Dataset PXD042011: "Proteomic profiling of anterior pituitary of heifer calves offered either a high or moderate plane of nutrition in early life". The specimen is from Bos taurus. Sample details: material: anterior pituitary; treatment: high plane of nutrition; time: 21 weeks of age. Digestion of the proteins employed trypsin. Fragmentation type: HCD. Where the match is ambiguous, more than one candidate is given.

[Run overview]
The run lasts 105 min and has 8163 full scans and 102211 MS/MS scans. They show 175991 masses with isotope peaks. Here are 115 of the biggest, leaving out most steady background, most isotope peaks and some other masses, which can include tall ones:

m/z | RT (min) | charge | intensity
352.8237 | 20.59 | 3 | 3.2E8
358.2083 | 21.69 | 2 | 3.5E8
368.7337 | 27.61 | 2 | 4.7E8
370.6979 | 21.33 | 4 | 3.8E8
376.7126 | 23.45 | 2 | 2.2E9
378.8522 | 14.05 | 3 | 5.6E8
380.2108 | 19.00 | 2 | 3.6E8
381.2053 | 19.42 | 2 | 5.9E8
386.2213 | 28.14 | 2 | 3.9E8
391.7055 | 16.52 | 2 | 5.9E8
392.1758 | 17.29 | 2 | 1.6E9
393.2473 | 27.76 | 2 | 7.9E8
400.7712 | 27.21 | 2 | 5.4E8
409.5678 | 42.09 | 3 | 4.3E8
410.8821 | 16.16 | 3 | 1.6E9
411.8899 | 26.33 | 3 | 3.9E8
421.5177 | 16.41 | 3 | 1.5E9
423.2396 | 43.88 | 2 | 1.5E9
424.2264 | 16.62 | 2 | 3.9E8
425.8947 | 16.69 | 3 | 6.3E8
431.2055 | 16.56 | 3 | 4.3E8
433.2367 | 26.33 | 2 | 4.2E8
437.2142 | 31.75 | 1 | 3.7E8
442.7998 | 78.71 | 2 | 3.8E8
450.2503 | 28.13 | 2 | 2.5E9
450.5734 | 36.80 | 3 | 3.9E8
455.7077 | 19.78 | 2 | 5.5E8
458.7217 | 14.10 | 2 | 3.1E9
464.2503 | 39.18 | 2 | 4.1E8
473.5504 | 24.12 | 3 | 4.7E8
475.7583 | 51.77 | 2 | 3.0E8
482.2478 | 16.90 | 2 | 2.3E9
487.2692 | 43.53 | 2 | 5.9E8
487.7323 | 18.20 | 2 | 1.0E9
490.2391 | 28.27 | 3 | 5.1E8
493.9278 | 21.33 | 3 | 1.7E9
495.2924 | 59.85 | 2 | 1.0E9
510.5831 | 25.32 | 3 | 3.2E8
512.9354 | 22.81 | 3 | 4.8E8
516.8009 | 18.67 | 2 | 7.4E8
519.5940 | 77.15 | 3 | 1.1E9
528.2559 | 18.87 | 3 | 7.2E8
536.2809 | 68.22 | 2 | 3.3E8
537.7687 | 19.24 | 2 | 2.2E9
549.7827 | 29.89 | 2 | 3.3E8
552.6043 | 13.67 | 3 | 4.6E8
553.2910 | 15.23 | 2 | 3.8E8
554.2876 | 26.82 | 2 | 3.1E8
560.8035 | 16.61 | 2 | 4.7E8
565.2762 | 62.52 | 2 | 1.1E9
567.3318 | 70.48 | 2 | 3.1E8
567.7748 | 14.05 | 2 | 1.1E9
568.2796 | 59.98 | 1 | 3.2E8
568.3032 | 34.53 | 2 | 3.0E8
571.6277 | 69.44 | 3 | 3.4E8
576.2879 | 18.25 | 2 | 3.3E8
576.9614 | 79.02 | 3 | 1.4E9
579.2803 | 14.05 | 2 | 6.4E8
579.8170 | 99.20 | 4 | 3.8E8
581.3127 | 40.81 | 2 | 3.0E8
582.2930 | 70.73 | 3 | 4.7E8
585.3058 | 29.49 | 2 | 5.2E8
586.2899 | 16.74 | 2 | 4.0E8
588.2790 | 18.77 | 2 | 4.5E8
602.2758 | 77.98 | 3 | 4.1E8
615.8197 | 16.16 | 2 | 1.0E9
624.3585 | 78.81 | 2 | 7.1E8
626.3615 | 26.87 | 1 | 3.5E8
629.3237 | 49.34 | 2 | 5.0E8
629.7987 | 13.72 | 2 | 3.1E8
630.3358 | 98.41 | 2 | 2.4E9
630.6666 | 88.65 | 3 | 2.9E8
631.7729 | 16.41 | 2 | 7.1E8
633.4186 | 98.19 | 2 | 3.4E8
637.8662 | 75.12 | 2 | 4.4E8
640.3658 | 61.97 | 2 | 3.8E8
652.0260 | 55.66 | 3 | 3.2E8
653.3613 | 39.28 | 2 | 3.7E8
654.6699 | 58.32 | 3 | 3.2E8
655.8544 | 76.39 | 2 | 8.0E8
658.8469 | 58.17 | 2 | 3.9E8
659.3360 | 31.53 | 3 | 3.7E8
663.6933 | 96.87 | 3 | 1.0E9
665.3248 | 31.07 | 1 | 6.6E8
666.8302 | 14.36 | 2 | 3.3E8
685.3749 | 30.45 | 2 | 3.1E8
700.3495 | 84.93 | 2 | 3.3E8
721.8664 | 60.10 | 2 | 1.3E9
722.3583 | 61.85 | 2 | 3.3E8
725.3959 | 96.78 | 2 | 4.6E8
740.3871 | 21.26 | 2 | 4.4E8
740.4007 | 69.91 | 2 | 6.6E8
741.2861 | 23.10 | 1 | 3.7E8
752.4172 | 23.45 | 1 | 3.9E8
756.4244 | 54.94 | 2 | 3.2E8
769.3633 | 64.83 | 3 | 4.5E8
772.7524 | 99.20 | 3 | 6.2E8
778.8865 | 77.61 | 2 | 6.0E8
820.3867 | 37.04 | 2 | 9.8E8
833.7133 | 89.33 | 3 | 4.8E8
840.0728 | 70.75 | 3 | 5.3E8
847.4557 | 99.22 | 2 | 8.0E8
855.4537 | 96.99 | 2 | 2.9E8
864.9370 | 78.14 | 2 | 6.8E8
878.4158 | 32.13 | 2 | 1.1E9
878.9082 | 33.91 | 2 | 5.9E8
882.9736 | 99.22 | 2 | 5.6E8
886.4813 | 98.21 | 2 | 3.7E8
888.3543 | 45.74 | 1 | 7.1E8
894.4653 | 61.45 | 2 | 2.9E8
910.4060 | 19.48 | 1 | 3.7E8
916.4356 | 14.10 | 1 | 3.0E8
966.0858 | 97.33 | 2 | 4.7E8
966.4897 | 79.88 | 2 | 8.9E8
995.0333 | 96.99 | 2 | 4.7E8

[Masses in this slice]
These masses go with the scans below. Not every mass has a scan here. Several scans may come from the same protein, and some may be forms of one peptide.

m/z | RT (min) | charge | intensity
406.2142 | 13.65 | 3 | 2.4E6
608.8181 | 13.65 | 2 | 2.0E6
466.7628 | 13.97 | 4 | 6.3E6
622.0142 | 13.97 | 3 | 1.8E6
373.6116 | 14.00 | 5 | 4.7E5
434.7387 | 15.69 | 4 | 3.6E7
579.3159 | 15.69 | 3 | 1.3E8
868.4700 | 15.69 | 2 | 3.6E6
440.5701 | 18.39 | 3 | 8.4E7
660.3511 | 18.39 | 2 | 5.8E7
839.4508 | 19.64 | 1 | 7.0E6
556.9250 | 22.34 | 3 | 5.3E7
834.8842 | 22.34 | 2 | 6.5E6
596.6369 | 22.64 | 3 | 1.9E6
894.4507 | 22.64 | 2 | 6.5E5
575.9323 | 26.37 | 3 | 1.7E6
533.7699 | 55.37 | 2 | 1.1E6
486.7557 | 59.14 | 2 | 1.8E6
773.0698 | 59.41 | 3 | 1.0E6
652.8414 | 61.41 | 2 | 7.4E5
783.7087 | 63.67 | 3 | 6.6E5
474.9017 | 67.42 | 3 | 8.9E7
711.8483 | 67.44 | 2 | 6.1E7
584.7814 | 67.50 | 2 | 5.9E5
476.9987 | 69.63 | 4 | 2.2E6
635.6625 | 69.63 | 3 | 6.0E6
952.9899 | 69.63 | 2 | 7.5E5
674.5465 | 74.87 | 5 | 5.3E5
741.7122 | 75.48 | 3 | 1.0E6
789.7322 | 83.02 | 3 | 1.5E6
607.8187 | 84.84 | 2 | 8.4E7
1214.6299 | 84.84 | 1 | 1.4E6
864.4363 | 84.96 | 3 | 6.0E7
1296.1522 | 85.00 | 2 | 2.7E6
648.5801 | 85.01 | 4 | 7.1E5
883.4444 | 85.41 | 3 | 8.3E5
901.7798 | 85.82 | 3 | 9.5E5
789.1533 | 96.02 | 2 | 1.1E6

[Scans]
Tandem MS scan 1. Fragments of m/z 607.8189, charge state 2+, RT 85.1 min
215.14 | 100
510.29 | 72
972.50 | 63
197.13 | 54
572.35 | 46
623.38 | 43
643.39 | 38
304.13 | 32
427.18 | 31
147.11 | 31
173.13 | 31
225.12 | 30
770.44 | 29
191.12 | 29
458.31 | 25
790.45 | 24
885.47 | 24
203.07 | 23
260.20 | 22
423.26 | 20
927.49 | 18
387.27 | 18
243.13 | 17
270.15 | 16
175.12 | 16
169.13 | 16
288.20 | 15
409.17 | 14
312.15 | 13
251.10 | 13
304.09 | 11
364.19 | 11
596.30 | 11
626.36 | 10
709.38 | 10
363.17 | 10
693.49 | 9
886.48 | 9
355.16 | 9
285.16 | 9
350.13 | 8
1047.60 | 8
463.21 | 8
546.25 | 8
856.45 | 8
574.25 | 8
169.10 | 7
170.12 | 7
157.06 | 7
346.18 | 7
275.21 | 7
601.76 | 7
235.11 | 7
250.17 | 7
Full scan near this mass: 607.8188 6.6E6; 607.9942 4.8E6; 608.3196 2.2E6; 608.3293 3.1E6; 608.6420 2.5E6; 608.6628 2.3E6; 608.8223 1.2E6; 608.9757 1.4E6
Peptide call: ELSDFISYLK 99%
Assignments: 147.11 [y1] | 203.07 [int. SD] | 215.14 [a2] | 225.12 [b2-H2O] | 243.13 [b2] | 251.10 [int. SY] | 260.20 [y2] | 312.15 [b3-H2O] | 346.18 [int. ISY-H2O] | 350.13 [int. SDF] | 364.19 [int. ISY] | 423.26 [y3] | 427.18 [b4-H2O] | 510.29 [y4] | 574.25 [b5-H2O] | 623.38 [y5] | 770.44 [y6] | 885.47 [y7] | 972.50 [y8]

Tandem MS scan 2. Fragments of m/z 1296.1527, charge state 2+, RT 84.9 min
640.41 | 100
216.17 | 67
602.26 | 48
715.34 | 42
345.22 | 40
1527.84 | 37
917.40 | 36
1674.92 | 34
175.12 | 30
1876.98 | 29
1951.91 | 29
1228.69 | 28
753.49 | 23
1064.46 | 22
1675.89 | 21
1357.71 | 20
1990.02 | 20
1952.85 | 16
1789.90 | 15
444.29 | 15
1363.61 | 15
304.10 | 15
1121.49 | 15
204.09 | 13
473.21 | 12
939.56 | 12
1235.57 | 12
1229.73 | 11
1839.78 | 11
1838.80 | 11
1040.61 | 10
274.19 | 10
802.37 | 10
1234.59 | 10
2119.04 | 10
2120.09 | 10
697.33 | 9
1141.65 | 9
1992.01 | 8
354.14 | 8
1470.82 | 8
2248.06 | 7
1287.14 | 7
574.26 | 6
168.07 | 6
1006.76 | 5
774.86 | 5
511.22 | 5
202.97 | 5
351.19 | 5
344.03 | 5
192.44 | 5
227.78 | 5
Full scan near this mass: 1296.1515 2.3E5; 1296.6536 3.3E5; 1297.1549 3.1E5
Peptide call: TFSHELSDFGLESTTGEIPVVAVR 99%
Assignments: 175.12 [y1] | 274.19 [y2] | 345.22 [y3] | 354.14 [int. SHE] | 444.29 [y4] | 473.21 [b4] | 574.26 [a5] | 602.26 [b5] | 640.41 [y6] | 697.33 [b6-H2O] | 715.34 [b6] | 753.49 [y7] | 802.37 [b7] | 917.40 [b8] | 939.56 [y9] | 1040.61 [y10] | 1064.46 [b9] | 1121.49 [b10] | 1141.65 [y11] | 1228.69 [y12] | 1234.59 [b11] | 1287.14 [precursor-H2O++] | 1357.71 [y13] | 1363.61 [b12] | 1470.82 [y14] | 1527.84 [y15] | 1674.92 [y16] | 1789.90 [y17] | 1838.80 [b17] | 1876.98 [y18] | 1951.91 [b18] | 1990.02 [y19]

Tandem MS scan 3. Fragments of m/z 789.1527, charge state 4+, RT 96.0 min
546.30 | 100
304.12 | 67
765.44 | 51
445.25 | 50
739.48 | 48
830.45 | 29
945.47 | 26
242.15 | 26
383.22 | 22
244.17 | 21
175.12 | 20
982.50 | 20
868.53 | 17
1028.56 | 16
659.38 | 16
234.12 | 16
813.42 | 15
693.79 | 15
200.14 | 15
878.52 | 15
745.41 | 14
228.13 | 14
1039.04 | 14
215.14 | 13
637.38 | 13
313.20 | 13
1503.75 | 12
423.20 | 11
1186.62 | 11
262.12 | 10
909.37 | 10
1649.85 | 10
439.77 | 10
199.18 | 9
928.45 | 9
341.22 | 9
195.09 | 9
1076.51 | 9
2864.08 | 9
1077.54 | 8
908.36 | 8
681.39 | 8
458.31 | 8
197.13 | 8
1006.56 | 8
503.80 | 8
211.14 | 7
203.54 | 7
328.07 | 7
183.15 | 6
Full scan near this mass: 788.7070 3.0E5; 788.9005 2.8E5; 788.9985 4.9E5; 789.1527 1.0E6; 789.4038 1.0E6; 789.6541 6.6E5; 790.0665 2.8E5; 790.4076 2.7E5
Peptide call: VGRPNLQLQMDLFHWQIMDGNLTGNVR isolated at M+1 99%
Assignments: 175.12 [y1] | 197.13 [int. LT-H2O] | 200.14 [int. NL-CO] | 215.14 [int. LT] | 228.13 [int. NL] | 242.15 [int. LQ] | 313.20 [b3] | 383.22 [b7++] | 439.77 [b8++] | 445.25 [y4] | 503.80 [b9++] | 546.30 [y5] | 637.38 [b6] | 659.38 [y6] | 765.44 [b7] | 813.42 [y8-NH3] | 830.45 [y8] | 878.52 [b8] | 928.45 [y9-NH3] | 945.47 [y9] | 982.50 [b16++] | 1039.04 [b17++] | 1076.51 [y10] | 1503.75 [y13] | 1649.85 [b14]

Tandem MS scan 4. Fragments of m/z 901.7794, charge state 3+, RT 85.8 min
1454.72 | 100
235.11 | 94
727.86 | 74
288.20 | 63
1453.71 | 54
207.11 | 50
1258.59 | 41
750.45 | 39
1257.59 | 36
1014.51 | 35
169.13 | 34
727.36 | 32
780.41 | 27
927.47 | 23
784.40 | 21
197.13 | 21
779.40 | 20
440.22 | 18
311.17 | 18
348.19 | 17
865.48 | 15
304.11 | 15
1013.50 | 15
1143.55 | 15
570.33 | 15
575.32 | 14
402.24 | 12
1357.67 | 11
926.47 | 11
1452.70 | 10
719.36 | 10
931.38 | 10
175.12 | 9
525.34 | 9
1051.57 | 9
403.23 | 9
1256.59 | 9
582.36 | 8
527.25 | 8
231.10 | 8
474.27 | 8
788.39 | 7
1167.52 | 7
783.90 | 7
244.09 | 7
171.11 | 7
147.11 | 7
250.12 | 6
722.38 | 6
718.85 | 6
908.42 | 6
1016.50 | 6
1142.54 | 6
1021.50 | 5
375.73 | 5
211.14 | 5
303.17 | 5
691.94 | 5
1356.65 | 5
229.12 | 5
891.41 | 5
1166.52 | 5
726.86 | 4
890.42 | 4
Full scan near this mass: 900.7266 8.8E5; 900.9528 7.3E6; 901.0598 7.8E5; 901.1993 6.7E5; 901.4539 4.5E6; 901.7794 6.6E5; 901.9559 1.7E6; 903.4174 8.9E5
Peptide call: TEFTQGMILPTMNGESVDPAGPPALK isolated at M+2 85%; something unlisted 15%
Assignments: 147.11 [y1] | 231.10 [b2] | 375.73 [y8++] | 525.34 [y5] | 582.36 [y6] | 750.45 [y8] | 865.48 [y9] | 908.42 [b8] | 1021.50 [b9]

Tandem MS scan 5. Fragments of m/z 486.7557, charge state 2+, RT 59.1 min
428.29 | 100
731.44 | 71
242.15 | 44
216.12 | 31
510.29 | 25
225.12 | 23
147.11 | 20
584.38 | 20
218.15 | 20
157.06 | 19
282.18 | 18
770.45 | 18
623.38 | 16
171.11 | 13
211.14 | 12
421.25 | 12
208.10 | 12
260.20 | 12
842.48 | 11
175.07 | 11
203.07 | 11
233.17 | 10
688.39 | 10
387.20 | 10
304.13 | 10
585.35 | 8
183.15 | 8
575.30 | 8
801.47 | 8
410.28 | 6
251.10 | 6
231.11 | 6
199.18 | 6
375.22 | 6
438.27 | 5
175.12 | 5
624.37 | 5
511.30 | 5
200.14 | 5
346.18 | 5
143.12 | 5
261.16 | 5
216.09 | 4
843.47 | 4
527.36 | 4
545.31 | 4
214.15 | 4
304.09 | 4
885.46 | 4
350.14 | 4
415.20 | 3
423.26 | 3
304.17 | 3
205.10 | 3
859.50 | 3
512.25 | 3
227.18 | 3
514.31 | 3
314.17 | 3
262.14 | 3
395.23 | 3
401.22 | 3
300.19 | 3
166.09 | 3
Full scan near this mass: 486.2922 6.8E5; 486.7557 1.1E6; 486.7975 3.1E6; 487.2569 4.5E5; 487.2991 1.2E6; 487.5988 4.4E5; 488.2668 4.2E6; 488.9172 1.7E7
Against scan 1, the neutral mass is about 242.13 Da lighter. Recurring here: scan 1's y1, y2, y3, y4, y5 and y6.
Peptide call: SDFISYLK 99%
Assignments: 147.11 [y1] | 175.07 [a2] | 203.07 [b2] | 260.20 [y2] | 350.14 [b3] | 423.26 [y3] | 510.29 [y4] | 623.38 [y5] | 770.45 [y6]

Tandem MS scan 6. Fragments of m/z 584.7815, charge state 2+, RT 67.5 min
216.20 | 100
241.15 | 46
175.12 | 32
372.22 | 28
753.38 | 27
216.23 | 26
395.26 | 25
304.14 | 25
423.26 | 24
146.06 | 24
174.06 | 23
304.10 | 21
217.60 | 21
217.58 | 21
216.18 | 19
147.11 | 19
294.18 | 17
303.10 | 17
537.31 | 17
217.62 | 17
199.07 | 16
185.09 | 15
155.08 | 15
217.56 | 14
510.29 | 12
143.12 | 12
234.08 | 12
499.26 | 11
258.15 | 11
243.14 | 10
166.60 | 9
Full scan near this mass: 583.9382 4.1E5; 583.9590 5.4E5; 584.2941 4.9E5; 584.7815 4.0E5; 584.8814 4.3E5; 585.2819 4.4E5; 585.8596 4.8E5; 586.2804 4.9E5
Peptide call: (ac)-MELSEYVQK 99%
Assignments: 146.06 [a1] | 147.11 [y1] | 174.06 [b1] | 258.15 [y2-NH3] | 303.10 [b2] | 753.38 [y6]

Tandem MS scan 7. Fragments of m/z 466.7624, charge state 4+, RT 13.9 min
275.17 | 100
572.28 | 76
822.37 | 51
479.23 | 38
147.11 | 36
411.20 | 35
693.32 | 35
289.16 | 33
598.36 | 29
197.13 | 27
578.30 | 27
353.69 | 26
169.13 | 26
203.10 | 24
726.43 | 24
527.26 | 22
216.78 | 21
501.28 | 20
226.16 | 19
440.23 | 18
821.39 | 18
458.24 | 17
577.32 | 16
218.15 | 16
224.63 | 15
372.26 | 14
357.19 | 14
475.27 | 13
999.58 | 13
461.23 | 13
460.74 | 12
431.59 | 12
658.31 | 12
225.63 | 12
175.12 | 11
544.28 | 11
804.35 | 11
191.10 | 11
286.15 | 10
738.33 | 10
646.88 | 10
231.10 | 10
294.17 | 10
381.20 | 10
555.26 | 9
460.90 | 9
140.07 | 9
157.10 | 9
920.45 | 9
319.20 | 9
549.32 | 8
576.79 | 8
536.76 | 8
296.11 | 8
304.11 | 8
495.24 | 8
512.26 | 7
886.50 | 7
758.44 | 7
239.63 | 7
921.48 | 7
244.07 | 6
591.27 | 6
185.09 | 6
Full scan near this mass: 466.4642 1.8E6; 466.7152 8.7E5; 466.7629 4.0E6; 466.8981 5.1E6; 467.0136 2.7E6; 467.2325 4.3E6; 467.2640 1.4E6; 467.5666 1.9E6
Peptide call: REATNPPVIQEEKPKK 99%
Assignments: 147.11 [y1] | 286.15 [b2] | 357.19 [b3] | 372.26 [y3] | 431.59 [y11+++] | 440.23 [b4-H2O] | 458.24 [b4] | 544.28 [a5] | 555.26 [b5-NH3] | 572.28 [b5] | 598.36 [y10++] | 646.88 [y11++] | 758.44 [y6] | 886.50 [y7] | 999.58 [y8]

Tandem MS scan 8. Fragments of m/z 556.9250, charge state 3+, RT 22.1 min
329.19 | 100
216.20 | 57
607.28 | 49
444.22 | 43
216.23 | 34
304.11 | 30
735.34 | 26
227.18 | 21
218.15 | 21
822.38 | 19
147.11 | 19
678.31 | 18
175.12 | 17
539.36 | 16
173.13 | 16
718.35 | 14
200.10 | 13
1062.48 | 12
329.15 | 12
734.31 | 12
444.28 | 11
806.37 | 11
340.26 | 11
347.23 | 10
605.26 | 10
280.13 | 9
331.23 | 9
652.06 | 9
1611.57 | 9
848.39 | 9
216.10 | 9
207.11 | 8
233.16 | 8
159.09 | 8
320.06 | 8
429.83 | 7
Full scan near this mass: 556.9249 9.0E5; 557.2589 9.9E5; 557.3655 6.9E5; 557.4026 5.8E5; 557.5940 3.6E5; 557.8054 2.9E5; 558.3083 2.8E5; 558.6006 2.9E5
Peptide call: IFRDGEESGAYDGPR 99%
Assignments: 175.12 [y1] | 216.10 [int. SGA] | 233.16 [a2] | 329.19 [y3] | 444.22 [y4] | 607.28 [y5] | 678.31 [y6] | 718.35 [b6] | 735.34 [y7] | 822.38 [y8] | 1062.48 [b10]

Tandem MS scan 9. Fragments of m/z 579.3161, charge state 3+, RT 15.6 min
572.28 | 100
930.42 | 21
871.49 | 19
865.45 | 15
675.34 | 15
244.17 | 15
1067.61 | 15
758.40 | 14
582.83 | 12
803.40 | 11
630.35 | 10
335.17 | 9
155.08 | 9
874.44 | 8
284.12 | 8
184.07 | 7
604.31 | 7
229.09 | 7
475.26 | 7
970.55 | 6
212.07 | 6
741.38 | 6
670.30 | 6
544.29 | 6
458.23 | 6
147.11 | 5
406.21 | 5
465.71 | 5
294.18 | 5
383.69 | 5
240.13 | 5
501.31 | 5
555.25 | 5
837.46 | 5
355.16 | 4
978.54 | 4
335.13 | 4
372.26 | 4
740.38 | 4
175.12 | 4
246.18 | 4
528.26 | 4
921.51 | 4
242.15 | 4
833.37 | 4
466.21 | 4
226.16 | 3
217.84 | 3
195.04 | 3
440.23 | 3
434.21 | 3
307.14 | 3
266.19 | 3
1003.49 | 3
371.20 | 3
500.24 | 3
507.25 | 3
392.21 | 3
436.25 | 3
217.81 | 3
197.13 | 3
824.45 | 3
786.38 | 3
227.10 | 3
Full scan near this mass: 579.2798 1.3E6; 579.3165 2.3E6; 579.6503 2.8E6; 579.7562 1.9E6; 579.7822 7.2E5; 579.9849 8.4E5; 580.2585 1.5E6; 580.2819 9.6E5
Relative to scan 7, the neutral mass is about 128.09 Da lighter. The peaks in common include that scan's b4, b5 and y1. Moved by the same mass, divided by the ion's charge: that scan's y3 to 244.17 (y2 here), y6 to 630.35 (y5 here), y7 to 758.40 (y6 here), y8 to 871.49 (y7 here), y11++ to 582.83 (y10++ here).
Peptide call: REATNPPVIQEEKPK 99%
Assignments: 147.11 [y1] | 197.13 [int. PV] | 226.16 [y2-H2O] | 242.15 [y4-H2O++] | 244.17 [y2] | 294.18 [int. PPV] | 335.17 [b6++] | 371.20 [y6-NH3++] | 372.26 [y3] | 383.69 [b7++] | 436.25 [y7++] | 440.23 [b4-H2O] | 458.23 [b4] | 501.31 [y4] | 544.29 [a5] | 555.25 [b5-NH3] | 572.28 [b5] | 582.83 [y10++] | 630.35 [y5] | 740.38 [y6-H2O] | 741.38 [y6-NH3] | 758.40 [y6] | 837.46 [a8] | 865.45 [b8] | 871.49 [y7] | 970.55 [y8] | 978.54 [b9] | 1067.61 [y9]
Probably co-isolated: GPEAQAESAAAR, charge 2, m/z 579.28; its peaks: 155.08 [b2] | 175.12 [y1] | 284.12 [b3] | 355.16 [b4] | 475.26 [y5] | 604.31 [y6] | 675.34 [y7] | 803.40 [y8] | 874.44 [y9]

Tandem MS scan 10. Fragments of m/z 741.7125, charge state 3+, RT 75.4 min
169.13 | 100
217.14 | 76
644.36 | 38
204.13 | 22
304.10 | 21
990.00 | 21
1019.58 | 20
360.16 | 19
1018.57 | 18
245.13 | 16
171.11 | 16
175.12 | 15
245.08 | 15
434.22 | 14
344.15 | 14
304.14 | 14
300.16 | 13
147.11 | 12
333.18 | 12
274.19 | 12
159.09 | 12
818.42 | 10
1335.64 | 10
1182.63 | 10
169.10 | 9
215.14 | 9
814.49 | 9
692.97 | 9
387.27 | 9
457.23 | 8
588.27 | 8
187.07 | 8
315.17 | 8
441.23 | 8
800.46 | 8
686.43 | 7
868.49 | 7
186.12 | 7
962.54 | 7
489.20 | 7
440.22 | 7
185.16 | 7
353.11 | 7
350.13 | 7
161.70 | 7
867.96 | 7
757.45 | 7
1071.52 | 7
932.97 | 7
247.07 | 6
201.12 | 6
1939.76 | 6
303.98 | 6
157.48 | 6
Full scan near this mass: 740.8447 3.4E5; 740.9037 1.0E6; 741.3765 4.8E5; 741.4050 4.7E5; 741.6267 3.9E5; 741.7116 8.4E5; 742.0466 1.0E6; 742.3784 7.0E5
Peptide call: LMDEVIEDTRYTLPLTEGK 99%
Assignments: 147.11 [y1] | 186.12 [y2-H2O] | 204.13 [y2] | 217.14 [a2] | 245.13 [b2] | 315.17 [y3-H2O] | 333.18 [y3] | 344.15 [int. DEV] | 360.16 [b3] | 434.22 [y4] | 441.23 [int. PLTE] | 457.23 [int. DEVI] | 489.20 [b4] | 588.27 [b5] | 644.36 [y6] | 757.45 [y7] | 818.42 [y14++] | 867.96 [y15++] | 990.00 [y17++]

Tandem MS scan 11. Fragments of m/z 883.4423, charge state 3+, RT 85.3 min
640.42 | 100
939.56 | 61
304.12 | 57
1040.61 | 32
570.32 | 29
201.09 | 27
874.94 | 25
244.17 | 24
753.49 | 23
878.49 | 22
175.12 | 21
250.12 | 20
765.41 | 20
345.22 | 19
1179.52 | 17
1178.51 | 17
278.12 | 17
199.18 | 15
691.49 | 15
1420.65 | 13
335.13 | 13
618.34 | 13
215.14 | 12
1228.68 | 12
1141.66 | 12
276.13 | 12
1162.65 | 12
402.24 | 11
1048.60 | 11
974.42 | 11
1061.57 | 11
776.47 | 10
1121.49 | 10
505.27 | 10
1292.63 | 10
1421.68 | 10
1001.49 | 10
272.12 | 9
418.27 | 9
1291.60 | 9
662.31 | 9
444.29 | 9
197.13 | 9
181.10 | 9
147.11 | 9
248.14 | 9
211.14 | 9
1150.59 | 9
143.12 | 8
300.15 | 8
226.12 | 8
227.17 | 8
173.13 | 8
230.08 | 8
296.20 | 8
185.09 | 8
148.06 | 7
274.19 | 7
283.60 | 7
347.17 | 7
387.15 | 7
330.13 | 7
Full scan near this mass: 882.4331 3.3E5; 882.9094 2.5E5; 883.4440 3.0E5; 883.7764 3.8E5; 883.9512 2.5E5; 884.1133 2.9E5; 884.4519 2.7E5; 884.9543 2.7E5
Peptide call: TFSH(cam)ELSDFGLESTTGEIPVVAVR 35%; (cam)-TFSHELSDFGLESTTGEIPVVAVR 10%; TFSHE(cam)LSDFGLESTTGEIPVVAVR 5%; TFSHELSD(cam)FGLESTTGEIPVVAVR 5%; something unlisted 45%
The fragments leave the site open.
Assignments for the leading candidate: 175.12 [y1] | 274.19 [y2] | 300.15 [int. GLE] | 345.22 [y3] | 444.29 [y4] | 640.42 [y6] | 753.49 [y7] | 939.56 [y9] | 974.42 [b8] | 1040.61 [y10] | 1121.49 [b9] | 1141.66 [y11] | 1178.51 [b10] | 1179.52 [b10 13C] | 1228.68 [y12] | 1291.60 [b11] | 1420.65 [b12]

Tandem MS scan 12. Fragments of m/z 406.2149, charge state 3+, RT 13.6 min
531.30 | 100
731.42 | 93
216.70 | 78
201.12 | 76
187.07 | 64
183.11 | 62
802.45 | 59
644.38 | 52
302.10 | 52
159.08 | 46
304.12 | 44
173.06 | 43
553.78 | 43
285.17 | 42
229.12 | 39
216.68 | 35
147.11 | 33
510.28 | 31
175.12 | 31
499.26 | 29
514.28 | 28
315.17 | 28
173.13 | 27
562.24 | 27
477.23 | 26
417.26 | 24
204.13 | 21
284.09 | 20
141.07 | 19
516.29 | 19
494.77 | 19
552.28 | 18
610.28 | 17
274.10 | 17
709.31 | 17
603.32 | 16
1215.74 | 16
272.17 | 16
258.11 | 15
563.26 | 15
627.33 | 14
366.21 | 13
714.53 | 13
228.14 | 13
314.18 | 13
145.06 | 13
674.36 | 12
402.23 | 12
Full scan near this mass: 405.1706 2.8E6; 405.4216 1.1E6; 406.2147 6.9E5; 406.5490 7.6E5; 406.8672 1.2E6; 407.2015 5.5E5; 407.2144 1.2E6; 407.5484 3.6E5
Peptide call: LDGEASINNRK 99%
Assignments: 147.11 [y1] | 201.12 [a2] | 229.12 [b2] | 258.11 [int. GEA] | 284.09 [int. DGE-H2O] | 302.10 [int. DGE] | 314.18 [y5-NH3++] | 315.17 [int. SIN] | 366.21 [y6++] | 417.26 [y3] | 514.28 [y4-NH3] | 531.30 [y4] | 552.28 [y10++] | 644.38 [y5] | 731.42 [y6] | 802.45 [y7]

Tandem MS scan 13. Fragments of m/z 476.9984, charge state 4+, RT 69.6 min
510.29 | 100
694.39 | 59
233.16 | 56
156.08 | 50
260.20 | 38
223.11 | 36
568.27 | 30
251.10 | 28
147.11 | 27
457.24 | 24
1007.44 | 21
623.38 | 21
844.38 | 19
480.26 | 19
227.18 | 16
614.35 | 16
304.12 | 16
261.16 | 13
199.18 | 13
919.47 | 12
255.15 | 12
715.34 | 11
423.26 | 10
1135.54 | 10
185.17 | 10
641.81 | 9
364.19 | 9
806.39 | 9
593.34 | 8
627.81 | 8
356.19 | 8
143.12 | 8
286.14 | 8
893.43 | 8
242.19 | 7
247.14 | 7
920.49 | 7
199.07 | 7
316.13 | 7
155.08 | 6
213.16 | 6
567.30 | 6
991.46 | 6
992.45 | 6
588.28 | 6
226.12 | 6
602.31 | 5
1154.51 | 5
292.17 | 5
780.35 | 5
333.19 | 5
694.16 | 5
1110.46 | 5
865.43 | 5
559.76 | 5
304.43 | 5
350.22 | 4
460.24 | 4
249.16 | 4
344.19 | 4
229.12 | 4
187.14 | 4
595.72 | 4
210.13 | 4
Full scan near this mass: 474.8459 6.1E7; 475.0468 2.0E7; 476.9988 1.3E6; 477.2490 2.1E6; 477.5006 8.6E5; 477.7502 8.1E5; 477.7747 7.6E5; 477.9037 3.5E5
Compared with scan 1, this peptide measures about 690.34 Da heavier. Shared peaks include that scan's y1, y2, y3, y4 and y5.
Peptide call: KYEGGRELSDFISYLK 90%
Assignments: 147.11 [y1] | 242.19 [y2-H2O] | 260.20 [y2] | 292.17 [b2] | 364.19 [int. ISY] | 423.26 [y3] | 510.29 [y4] | 559.76 [b10-NH3++] | 568.27 [b10++] | 623.38 [y5] | 641.81 [b11++] | 1135.54 [b10]
Probably co-isolated: FITIFGTR, charge 2, m/z 477.77; its peaks: 261.16 [b2] | 333.19 [y3] | 480.26 [y4] | 593.34 [y5] | 694.39 [y6]

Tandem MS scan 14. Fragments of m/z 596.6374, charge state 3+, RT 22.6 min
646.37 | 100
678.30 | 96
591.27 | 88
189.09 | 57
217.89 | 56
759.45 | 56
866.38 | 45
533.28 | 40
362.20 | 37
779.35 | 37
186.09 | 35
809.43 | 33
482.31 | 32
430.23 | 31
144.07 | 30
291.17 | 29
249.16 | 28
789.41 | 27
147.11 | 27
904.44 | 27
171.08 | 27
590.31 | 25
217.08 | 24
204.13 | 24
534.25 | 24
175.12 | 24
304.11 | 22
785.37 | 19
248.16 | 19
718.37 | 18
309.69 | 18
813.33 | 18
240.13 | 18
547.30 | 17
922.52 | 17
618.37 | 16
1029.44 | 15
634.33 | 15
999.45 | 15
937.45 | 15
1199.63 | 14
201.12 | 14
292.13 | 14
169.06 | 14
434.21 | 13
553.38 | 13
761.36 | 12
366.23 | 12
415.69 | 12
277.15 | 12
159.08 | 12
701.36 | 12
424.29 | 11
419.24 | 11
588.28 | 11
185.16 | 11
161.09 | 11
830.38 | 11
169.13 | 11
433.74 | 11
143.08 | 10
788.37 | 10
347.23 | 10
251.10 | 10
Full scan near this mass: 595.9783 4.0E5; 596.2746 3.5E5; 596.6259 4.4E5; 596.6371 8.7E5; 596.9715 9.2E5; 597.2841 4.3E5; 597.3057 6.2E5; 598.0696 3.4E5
Peptide call: IPAHQVLYSTSGGDASGK 99%
Assignments: 147.11 [y1] | 159.08 [int. AS] | 161.09 [int. ST-CO] | 171.08 [int. ST-H2O] | 189.09 [int. ST] | 204.13 [y2] | 249.16 [int. LY-CO] | 251.10 [int. YS] | 277.15 [int. LY] | 291.17 [y3] | 362.20 [y4] | 419.24 [b4] | 434.21 [int. PAHQ] | 533.28 [int. PAHQV] | 534.25 [y6] | 547.30 [b5] | 590.31 [b11-H2O++] | 591.27 [y7] | 618.37 [a6] | 646.37 [b6] | 678.30 [y8] | 759.45 [b7] | 779.35 [y9] | 866.38 [y10] | 922.52 [b8] | 1029.44 [y11]

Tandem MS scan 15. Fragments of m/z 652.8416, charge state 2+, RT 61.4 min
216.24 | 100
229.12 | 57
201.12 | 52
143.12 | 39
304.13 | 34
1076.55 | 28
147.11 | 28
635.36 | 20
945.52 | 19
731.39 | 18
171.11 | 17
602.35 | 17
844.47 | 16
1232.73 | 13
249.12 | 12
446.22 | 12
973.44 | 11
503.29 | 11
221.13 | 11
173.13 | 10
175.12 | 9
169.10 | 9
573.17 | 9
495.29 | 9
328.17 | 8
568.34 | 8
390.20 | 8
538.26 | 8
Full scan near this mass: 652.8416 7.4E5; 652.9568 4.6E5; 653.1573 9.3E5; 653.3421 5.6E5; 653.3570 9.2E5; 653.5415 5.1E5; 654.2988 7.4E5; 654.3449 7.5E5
Peptide call: VEMTLEVLNEK 99%
Assignments: 147.11 [y1] | 201.12 [a2] | 229.12 [b2] | 390.20 [y3] | 503.29 [y4] | 602.35 [y5] | 731.39 [y6] | 844.47 [y7] | 945.52 [y8] | 1076.55 [y9]

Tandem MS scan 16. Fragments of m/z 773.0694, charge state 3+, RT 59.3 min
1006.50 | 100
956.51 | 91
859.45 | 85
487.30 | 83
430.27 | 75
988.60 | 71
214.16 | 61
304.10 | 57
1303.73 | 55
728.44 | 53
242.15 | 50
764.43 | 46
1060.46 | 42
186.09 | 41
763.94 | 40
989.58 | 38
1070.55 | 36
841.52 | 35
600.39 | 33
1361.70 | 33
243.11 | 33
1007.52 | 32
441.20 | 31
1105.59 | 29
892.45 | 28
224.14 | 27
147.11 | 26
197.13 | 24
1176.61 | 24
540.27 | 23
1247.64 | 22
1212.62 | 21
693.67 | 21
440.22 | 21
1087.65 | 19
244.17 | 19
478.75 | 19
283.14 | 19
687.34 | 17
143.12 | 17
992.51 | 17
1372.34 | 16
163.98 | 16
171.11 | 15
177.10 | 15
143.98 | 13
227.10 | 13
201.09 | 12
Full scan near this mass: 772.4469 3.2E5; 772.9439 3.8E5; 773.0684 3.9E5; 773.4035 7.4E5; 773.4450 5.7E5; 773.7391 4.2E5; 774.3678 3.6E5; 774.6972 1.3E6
Peptide call: RFIQENAFVAANPNDSLPSVK 90%
Assignments: 147.11 [y1] | 242.15 [int. VAA] | 283.14 [int. ANP] | 430.27 [y4] | 478.75 [y9++] | 859.45 [b7] | 956.51 [y9] | 1006.50 [b8] | 1007.52 [y19++] | 1070.55 [y10] | 1105.59 [b9] | 1176.61 [b10] | 1212.62 [y12] | 1247.64 [b11] | 1361.70 [b12]

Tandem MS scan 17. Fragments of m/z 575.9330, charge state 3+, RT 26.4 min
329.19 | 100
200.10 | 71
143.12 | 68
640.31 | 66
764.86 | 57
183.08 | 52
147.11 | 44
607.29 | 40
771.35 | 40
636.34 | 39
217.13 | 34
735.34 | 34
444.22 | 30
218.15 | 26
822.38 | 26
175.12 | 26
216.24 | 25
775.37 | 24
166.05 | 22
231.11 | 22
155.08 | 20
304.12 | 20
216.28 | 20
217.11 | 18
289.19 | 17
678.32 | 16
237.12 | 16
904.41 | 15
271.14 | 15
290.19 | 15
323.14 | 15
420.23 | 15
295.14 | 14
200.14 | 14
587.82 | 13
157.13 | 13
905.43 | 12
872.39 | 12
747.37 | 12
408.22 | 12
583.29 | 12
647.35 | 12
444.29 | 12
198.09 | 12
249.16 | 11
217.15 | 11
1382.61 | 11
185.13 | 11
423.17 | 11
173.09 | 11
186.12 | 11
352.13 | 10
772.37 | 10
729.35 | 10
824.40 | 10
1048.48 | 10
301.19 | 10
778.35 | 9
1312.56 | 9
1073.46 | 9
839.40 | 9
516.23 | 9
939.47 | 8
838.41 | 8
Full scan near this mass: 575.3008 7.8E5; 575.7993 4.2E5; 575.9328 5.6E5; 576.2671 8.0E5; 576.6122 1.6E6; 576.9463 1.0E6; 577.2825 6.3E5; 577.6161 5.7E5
Compared with scan 8, this peptide measures about 57.02 Da heavier. The peaks in common include scan 8's y1, y3, y4, y5, y6, y7 and y8. Shifted by that mass: that scan's b6 to 775.37.
Peptide call: (cam)-IFRDGEESGAYDGPR 75%; something unlisted 25%
Assignments: 143.12 [a1] | 175.12 [y1] | 290.19 [a2] | 295.14 [y5-H2O++] | 329.19 [y3] | 444.22 [y4] | 516.23 [b9-NH3++] | 607.29 [y5] | 678.32 [y6] | 735.34 [y7] | 775.37 [b6] | 778.35 [y14++] | 822.38 [y8] | 904.41 [b7] | 1048.48 [b9]

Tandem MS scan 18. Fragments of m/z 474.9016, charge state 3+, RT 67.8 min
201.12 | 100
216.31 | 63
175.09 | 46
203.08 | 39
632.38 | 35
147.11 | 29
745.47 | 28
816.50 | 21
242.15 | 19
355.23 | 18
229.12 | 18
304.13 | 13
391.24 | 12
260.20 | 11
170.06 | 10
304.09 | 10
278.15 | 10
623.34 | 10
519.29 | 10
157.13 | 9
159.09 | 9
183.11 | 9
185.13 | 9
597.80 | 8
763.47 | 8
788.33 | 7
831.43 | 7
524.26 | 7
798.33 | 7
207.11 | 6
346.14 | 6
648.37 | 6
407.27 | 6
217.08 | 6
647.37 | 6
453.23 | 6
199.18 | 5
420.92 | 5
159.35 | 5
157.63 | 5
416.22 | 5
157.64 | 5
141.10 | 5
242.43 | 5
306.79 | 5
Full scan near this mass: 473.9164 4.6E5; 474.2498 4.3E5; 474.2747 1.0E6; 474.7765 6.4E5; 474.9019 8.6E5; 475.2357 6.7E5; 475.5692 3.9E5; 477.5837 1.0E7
Peptide call: DLFSEAHSEFLK 99%
Assignments: 147.11 [y1] | 201.12 [a2] | 229.12 [b2] | 260.20 [y2] | 407.27 [y3] | 416.22 [y7++] | 524.26 [y9++] | 597.80 [y10++] | 623.34 [y5] | 831.43 [y7]

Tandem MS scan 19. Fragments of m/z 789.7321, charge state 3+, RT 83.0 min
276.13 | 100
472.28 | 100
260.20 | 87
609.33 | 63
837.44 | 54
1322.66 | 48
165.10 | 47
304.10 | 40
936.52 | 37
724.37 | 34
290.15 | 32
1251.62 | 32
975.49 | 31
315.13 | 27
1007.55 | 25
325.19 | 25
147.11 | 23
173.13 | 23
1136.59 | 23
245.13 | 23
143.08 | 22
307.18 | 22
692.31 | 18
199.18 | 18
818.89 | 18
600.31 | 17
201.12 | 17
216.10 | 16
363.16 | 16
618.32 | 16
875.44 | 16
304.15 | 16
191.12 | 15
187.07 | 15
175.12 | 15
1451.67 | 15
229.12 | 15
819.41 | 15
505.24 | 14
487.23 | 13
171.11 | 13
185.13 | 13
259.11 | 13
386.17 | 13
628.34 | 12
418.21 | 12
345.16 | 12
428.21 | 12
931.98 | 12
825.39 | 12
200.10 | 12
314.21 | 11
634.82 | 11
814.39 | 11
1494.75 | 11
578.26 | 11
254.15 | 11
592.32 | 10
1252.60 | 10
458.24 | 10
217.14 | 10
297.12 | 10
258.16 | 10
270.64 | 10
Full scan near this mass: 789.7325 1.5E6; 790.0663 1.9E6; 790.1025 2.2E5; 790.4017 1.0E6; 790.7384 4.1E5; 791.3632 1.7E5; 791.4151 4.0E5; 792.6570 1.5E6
Peptide call: AAFQSLLDAQADEAVLDHPDLK 99%
Assignments: 143.08 [b2] | 147.11 [y1] | 171.11 [int. AV] | 173.13 [int. SL-CO] | 187.07 [int. DA] | 200.10 [int. AQ] | 201.12 [int. SL] | 216.10 [int. QS] | 229.12 [int. LD] | 260.20 [y2] | 276.13 [int. FQ] | 290.15 [b3] | 314.21 [int. SLL] | 315.13 [int. DAQ] | 345.16 [int. FQS-H2O] | 363.16 [int. FQS] | 418.21 [b4] | 428.21 [int. LDAQ] | 472.28 [y4] | 487.23 [b5-H2O] | 505.24 [b5] | 600.31 [b6-H2O] | 609.33 [y5] | 618.32 [b6] | 724.37 [y6] | 818.89 [y15++] | 837.44 [y7] | 875.44 [y16++] | 931.98 [y17++] | 936.52 [y8] | 975.49 [y18++] | 1007.55 [y9] | 1136.59 [y10] | 1251.62 [y11] | 1322.66 [y12]

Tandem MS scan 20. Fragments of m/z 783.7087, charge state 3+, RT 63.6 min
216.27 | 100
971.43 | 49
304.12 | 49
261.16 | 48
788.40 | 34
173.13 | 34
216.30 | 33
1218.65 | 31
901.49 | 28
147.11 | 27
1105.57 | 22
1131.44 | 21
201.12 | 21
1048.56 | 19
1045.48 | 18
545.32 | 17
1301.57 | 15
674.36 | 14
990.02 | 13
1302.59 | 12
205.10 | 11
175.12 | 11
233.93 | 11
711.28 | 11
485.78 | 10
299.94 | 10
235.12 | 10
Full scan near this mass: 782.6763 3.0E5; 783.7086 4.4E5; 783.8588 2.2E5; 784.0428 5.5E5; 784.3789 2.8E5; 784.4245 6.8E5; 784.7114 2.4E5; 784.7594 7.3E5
Peptide call: RFIQENIFGIC(cam)PHMTEDNK 99%
Assignments: 147.11 [y1] | 205.10 [int. FG] | 235.12 [int. PH] | 261.16 [y2] | 545.32 [b4] | 674.36 [b5] | 788.40 [b6] | 901.49 [b7] | 971.43 [y8] | 1048.56 [b8] | 1105.57 [b9] | 1131.44 [y9] | 1218.65 [b10] | 1301.57 [y11]

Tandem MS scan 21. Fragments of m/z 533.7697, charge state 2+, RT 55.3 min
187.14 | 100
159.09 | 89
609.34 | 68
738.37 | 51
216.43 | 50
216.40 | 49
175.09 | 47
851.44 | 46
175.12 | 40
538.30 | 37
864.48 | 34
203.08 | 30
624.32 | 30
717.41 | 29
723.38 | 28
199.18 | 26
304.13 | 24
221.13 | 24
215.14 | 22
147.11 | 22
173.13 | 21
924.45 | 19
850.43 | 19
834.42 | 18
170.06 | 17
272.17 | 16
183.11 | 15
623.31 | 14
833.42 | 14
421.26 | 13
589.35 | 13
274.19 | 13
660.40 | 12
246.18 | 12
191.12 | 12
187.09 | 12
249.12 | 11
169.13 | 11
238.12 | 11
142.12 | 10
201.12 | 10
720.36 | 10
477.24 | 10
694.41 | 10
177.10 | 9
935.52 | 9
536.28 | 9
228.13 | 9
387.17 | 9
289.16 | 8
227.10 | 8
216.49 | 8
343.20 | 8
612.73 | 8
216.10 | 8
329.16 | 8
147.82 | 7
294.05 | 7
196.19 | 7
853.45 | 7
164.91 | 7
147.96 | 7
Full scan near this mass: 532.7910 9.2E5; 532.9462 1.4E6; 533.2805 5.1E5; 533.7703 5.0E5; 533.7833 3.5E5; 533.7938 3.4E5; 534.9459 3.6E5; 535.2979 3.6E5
Peptide call: AAWEAYLSR 99%
Assignments: 159.09 [immonium W] | 175.12 [y1] | 329.16 [b3] | 538.30 [y4] | 609.34 [y5] | 720.36 [y6-H2O] | 738.37 [y6] | 924.45 [y7]
Probably co-isolated: TIQVSDFVR, charge 2, m/z 532.79; its peaks: 215.14 [b2] | 274.19 [y2] | 343.20 [b3] | 421.26 [y3] | 536.28 [y4] | 623.31 [y5] | 850.43 [y7]

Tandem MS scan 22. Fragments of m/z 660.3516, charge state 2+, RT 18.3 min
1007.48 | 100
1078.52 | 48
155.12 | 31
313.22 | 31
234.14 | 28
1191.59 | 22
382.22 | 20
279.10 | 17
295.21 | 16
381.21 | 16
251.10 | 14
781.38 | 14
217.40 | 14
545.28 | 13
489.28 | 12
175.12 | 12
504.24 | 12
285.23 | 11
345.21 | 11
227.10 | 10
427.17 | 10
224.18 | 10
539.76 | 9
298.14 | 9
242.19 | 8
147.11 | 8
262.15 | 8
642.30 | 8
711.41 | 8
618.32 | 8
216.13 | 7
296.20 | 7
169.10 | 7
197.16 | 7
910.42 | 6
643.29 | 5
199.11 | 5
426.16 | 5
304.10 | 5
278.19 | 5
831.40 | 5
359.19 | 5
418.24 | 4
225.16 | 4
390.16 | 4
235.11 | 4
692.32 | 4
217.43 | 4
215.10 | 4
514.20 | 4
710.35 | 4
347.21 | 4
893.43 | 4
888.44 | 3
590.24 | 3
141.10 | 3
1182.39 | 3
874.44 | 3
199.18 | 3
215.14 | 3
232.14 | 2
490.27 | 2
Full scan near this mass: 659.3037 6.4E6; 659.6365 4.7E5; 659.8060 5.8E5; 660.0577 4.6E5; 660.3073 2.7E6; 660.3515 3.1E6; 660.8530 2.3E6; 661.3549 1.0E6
Peptide call: KLAPEYEAAATR 99%
Assignments: 141.10 [int. AP-CO] | 169.10 [int. AP] | 175.12 [y1] | 199.11 [int. PE-CO] | 224.18 [b2-H2O] | 225.16 [b2-NH3] | 227.10 [int. PE] | 242.19 [b2] | 285.23 [a3] | 295.21 [b3-H2O] | 296.20 [b3-NH3] | 298.14 [int. APE] | 313.22 [b3] | 347.21 [y3] | 390.16 [int. PEY] | 418.24 [y4] | 489.28 [y5] | 504.24 [y9++] | 539.76 [y10++] | 590.24 [int. PEYEA] | 618.32 [y6] | 781.38 [y7] | 910.42 [y8] | 1007.48 [y9] | 1078.52 [y10] | 1191.59 [y11]

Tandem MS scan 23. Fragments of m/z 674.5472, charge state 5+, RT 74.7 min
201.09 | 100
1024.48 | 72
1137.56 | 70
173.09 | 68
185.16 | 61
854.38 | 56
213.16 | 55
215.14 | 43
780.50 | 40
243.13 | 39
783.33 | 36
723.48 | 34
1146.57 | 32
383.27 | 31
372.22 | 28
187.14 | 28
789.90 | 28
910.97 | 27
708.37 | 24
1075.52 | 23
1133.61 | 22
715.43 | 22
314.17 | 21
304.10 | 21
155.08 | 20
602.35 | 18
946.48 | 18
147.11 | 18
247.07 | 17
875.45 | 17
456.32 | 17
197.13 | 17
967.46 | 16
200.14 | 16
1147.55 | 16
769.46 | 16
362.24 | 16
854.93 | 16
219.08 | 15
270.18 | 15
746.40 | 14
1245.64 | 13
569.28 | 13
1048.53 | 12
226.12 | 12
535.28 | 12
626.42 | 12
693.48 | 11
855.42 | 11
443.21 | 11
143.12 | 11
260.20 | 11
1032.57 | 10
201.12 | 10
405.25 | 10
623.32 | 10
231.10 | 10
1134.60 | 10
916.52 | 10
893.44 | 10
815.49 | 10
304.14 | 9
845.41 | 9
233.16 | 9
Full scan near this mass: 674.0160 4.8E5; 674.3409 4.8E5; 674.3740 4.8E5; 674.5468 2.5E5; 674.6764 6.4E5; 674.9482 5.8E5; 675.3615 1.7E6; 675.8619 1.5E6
Peptide call: KTDKPRPEDKDDLDVTELSNEDLLDQLVK 60%; something unlisted 40%
Assignments: 147.11 [y1] | 173.09 [b3++] | 602.35 [y5] | 715.43 [y6] | 1048.53 [b18++]
Probably co-isolated: AELEYGLVAEAEAEAAEKK, charge 3, m/z 674.34; its peaks: 201.09 [b2] | 314.17 [b3] | 875.45 [b8] | 1075.52 [y10] | 1146.57 [b11]

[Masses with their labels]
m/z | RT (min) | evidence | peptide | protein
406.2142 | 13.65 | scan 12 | LDGEASINNRK | AHSA1
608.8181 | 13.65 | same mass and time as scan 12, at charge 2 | LDGEASINNRK | AHSA1
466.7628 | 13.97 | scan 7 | REATNPPVIQEEKPKK | PDIA3
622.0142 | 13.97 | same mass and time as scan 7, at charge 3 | REATNPPVIQEEKPKK | PDIA3
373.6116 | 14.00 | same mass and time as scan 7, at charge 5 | REATNPPVIQEEKPKK | PDIA3
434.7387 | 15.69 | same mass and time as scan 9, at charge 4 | REATNPPVIQEEKPK | PDIA3
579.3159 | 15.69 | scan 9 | REATNPPVIQEEKPK | PDIA3
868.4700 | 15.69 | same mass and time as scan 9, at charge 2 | REATNPPVIQEEKPK | PDIA3
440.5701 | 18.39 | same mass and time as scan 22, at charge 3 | KLAPEYEAAATR | PDIA3
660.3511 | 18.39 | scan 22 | KLAPEYEAAATR | PDIA3
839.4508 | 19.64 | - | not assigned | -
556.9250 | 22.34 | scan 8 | IFRDGEESGAYDGPR | PDIA3
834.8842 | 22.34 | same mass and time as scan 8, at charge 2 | IFRDGEESGAYDGPR | PDIA3
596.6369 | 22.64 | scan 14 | IPAHQVLYSTSGGDASGK | MYOF
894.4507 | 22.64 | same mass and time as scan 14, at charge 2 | IPAHQVLYSTSGGDASGK | MYOF
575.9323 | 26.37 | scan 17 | (cam)-IFRDGEESGAYDGPR (uncertain) | PDIA3, if the peptide is right
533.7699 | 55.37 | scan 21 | AAWEAYLSR | UMPS
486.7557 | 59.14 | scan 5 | SDFISYLK | PDIA3
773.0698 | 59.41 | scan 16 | RFIQENAFVAANPNDSLPSVK | UMPS
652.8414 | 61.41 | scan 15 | VEMTLEVLNEK | MYOF
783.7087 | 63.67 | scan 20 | RFIQENIFGIC(cam)PHMTEDNK | PDIA3
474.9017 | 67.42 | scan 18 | DLFSEAHSEFLK | PDIA3
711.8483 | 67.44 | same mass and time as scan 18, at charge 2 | DLFSEAHSEFLK | PDIA3
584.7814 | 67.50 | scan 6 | (ac)-MELSEYVQK | COMMD3
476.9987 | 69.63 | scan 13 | KYEGGRELSDFISYLK | PDIA3
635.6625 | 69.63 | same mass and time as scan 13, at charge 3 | KYEGGRELSDFISYLK | PDIA3
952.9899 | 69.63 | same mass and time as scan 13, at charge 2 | KYEGGRELSDFISYLK | PDIA3
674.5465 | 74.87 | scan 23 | KTDKPRPEDKDDLDVTELSNEDLLDQLVK (uncertain) | TMPO, if the peptide is right
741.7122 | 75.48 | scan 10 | LMDEVIEDTRYTLPLTEGK | MYOF
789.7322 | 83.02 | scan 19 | AAFQSLLDAQADEAVLDHPDLK | COMMD3
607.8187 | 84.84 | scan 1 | ELSDFISYLK | PDIA3
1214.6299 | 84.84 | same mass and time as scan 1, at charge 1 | ELSDFISYLK | PDIA3
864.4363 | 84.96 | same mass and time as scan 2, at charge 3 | TFSHELSDFGLESTTGEIPVVAVR | PDIA3
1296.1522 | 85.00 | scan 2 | TFSHELSDFGLESTTGEIPVVAVR | PDIA3
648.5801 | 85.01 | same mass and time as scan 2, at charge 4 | TFSHELSDFGLESTTGEIPVVAVR | PDIA3
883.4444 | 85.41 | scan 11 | TFSH(cam)ELSDFGLESTTGEIPVVAVR (only a guess) | PDIA3, if the peptide is right
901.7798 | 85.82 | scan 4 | TEFTQGMILPTMNGESVDPAGPPALK isolated at M+2 | AHSA1
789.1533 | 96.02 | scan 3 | VGRPNLQLQMDLFHWQIMDGNLTGNVR isolated at M+1 | HYI

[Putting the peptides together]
- Scans 1, 2, 5, 7, 8, 9, 13, 18, 20 and 22: 10 peptides of Protein disulfide-isomerase A3 (PDIA3, P38657). These scans cover residues 62-73, 105-119, 162-173, 234-252, 306-329 and 466-497 of its 505 residues. Scans 11 and 17 may belong here too.
- Scans 4 and 12: 2 peptides of Activator of 90 kDa heat shock protein ATPase homolog 1 (AHSA1, Q3T0G3). These scans cover residues 64-74 and 157-182 of its 338 residues.
- Scans 6 and 19: 2 peptides of COMM domain-containing protein 3 (COMMD3, Q3SZ76). These scans cover residues 1-9 and 31-52 of its 195 residues.
- Scans 10, 14 and 15: 3 peptides of Myoferlin (MYOF, F1N3I4). These scans cover residues 693-711, 790-807 and 1950-1960 of its 2045 residues.
- Scans 16 and 21: 2 peptides of Uridine 5'-monophosphate synthase (UMPS, P31754). These scans cover residues 199-219 and 469-477 of its 480 residues.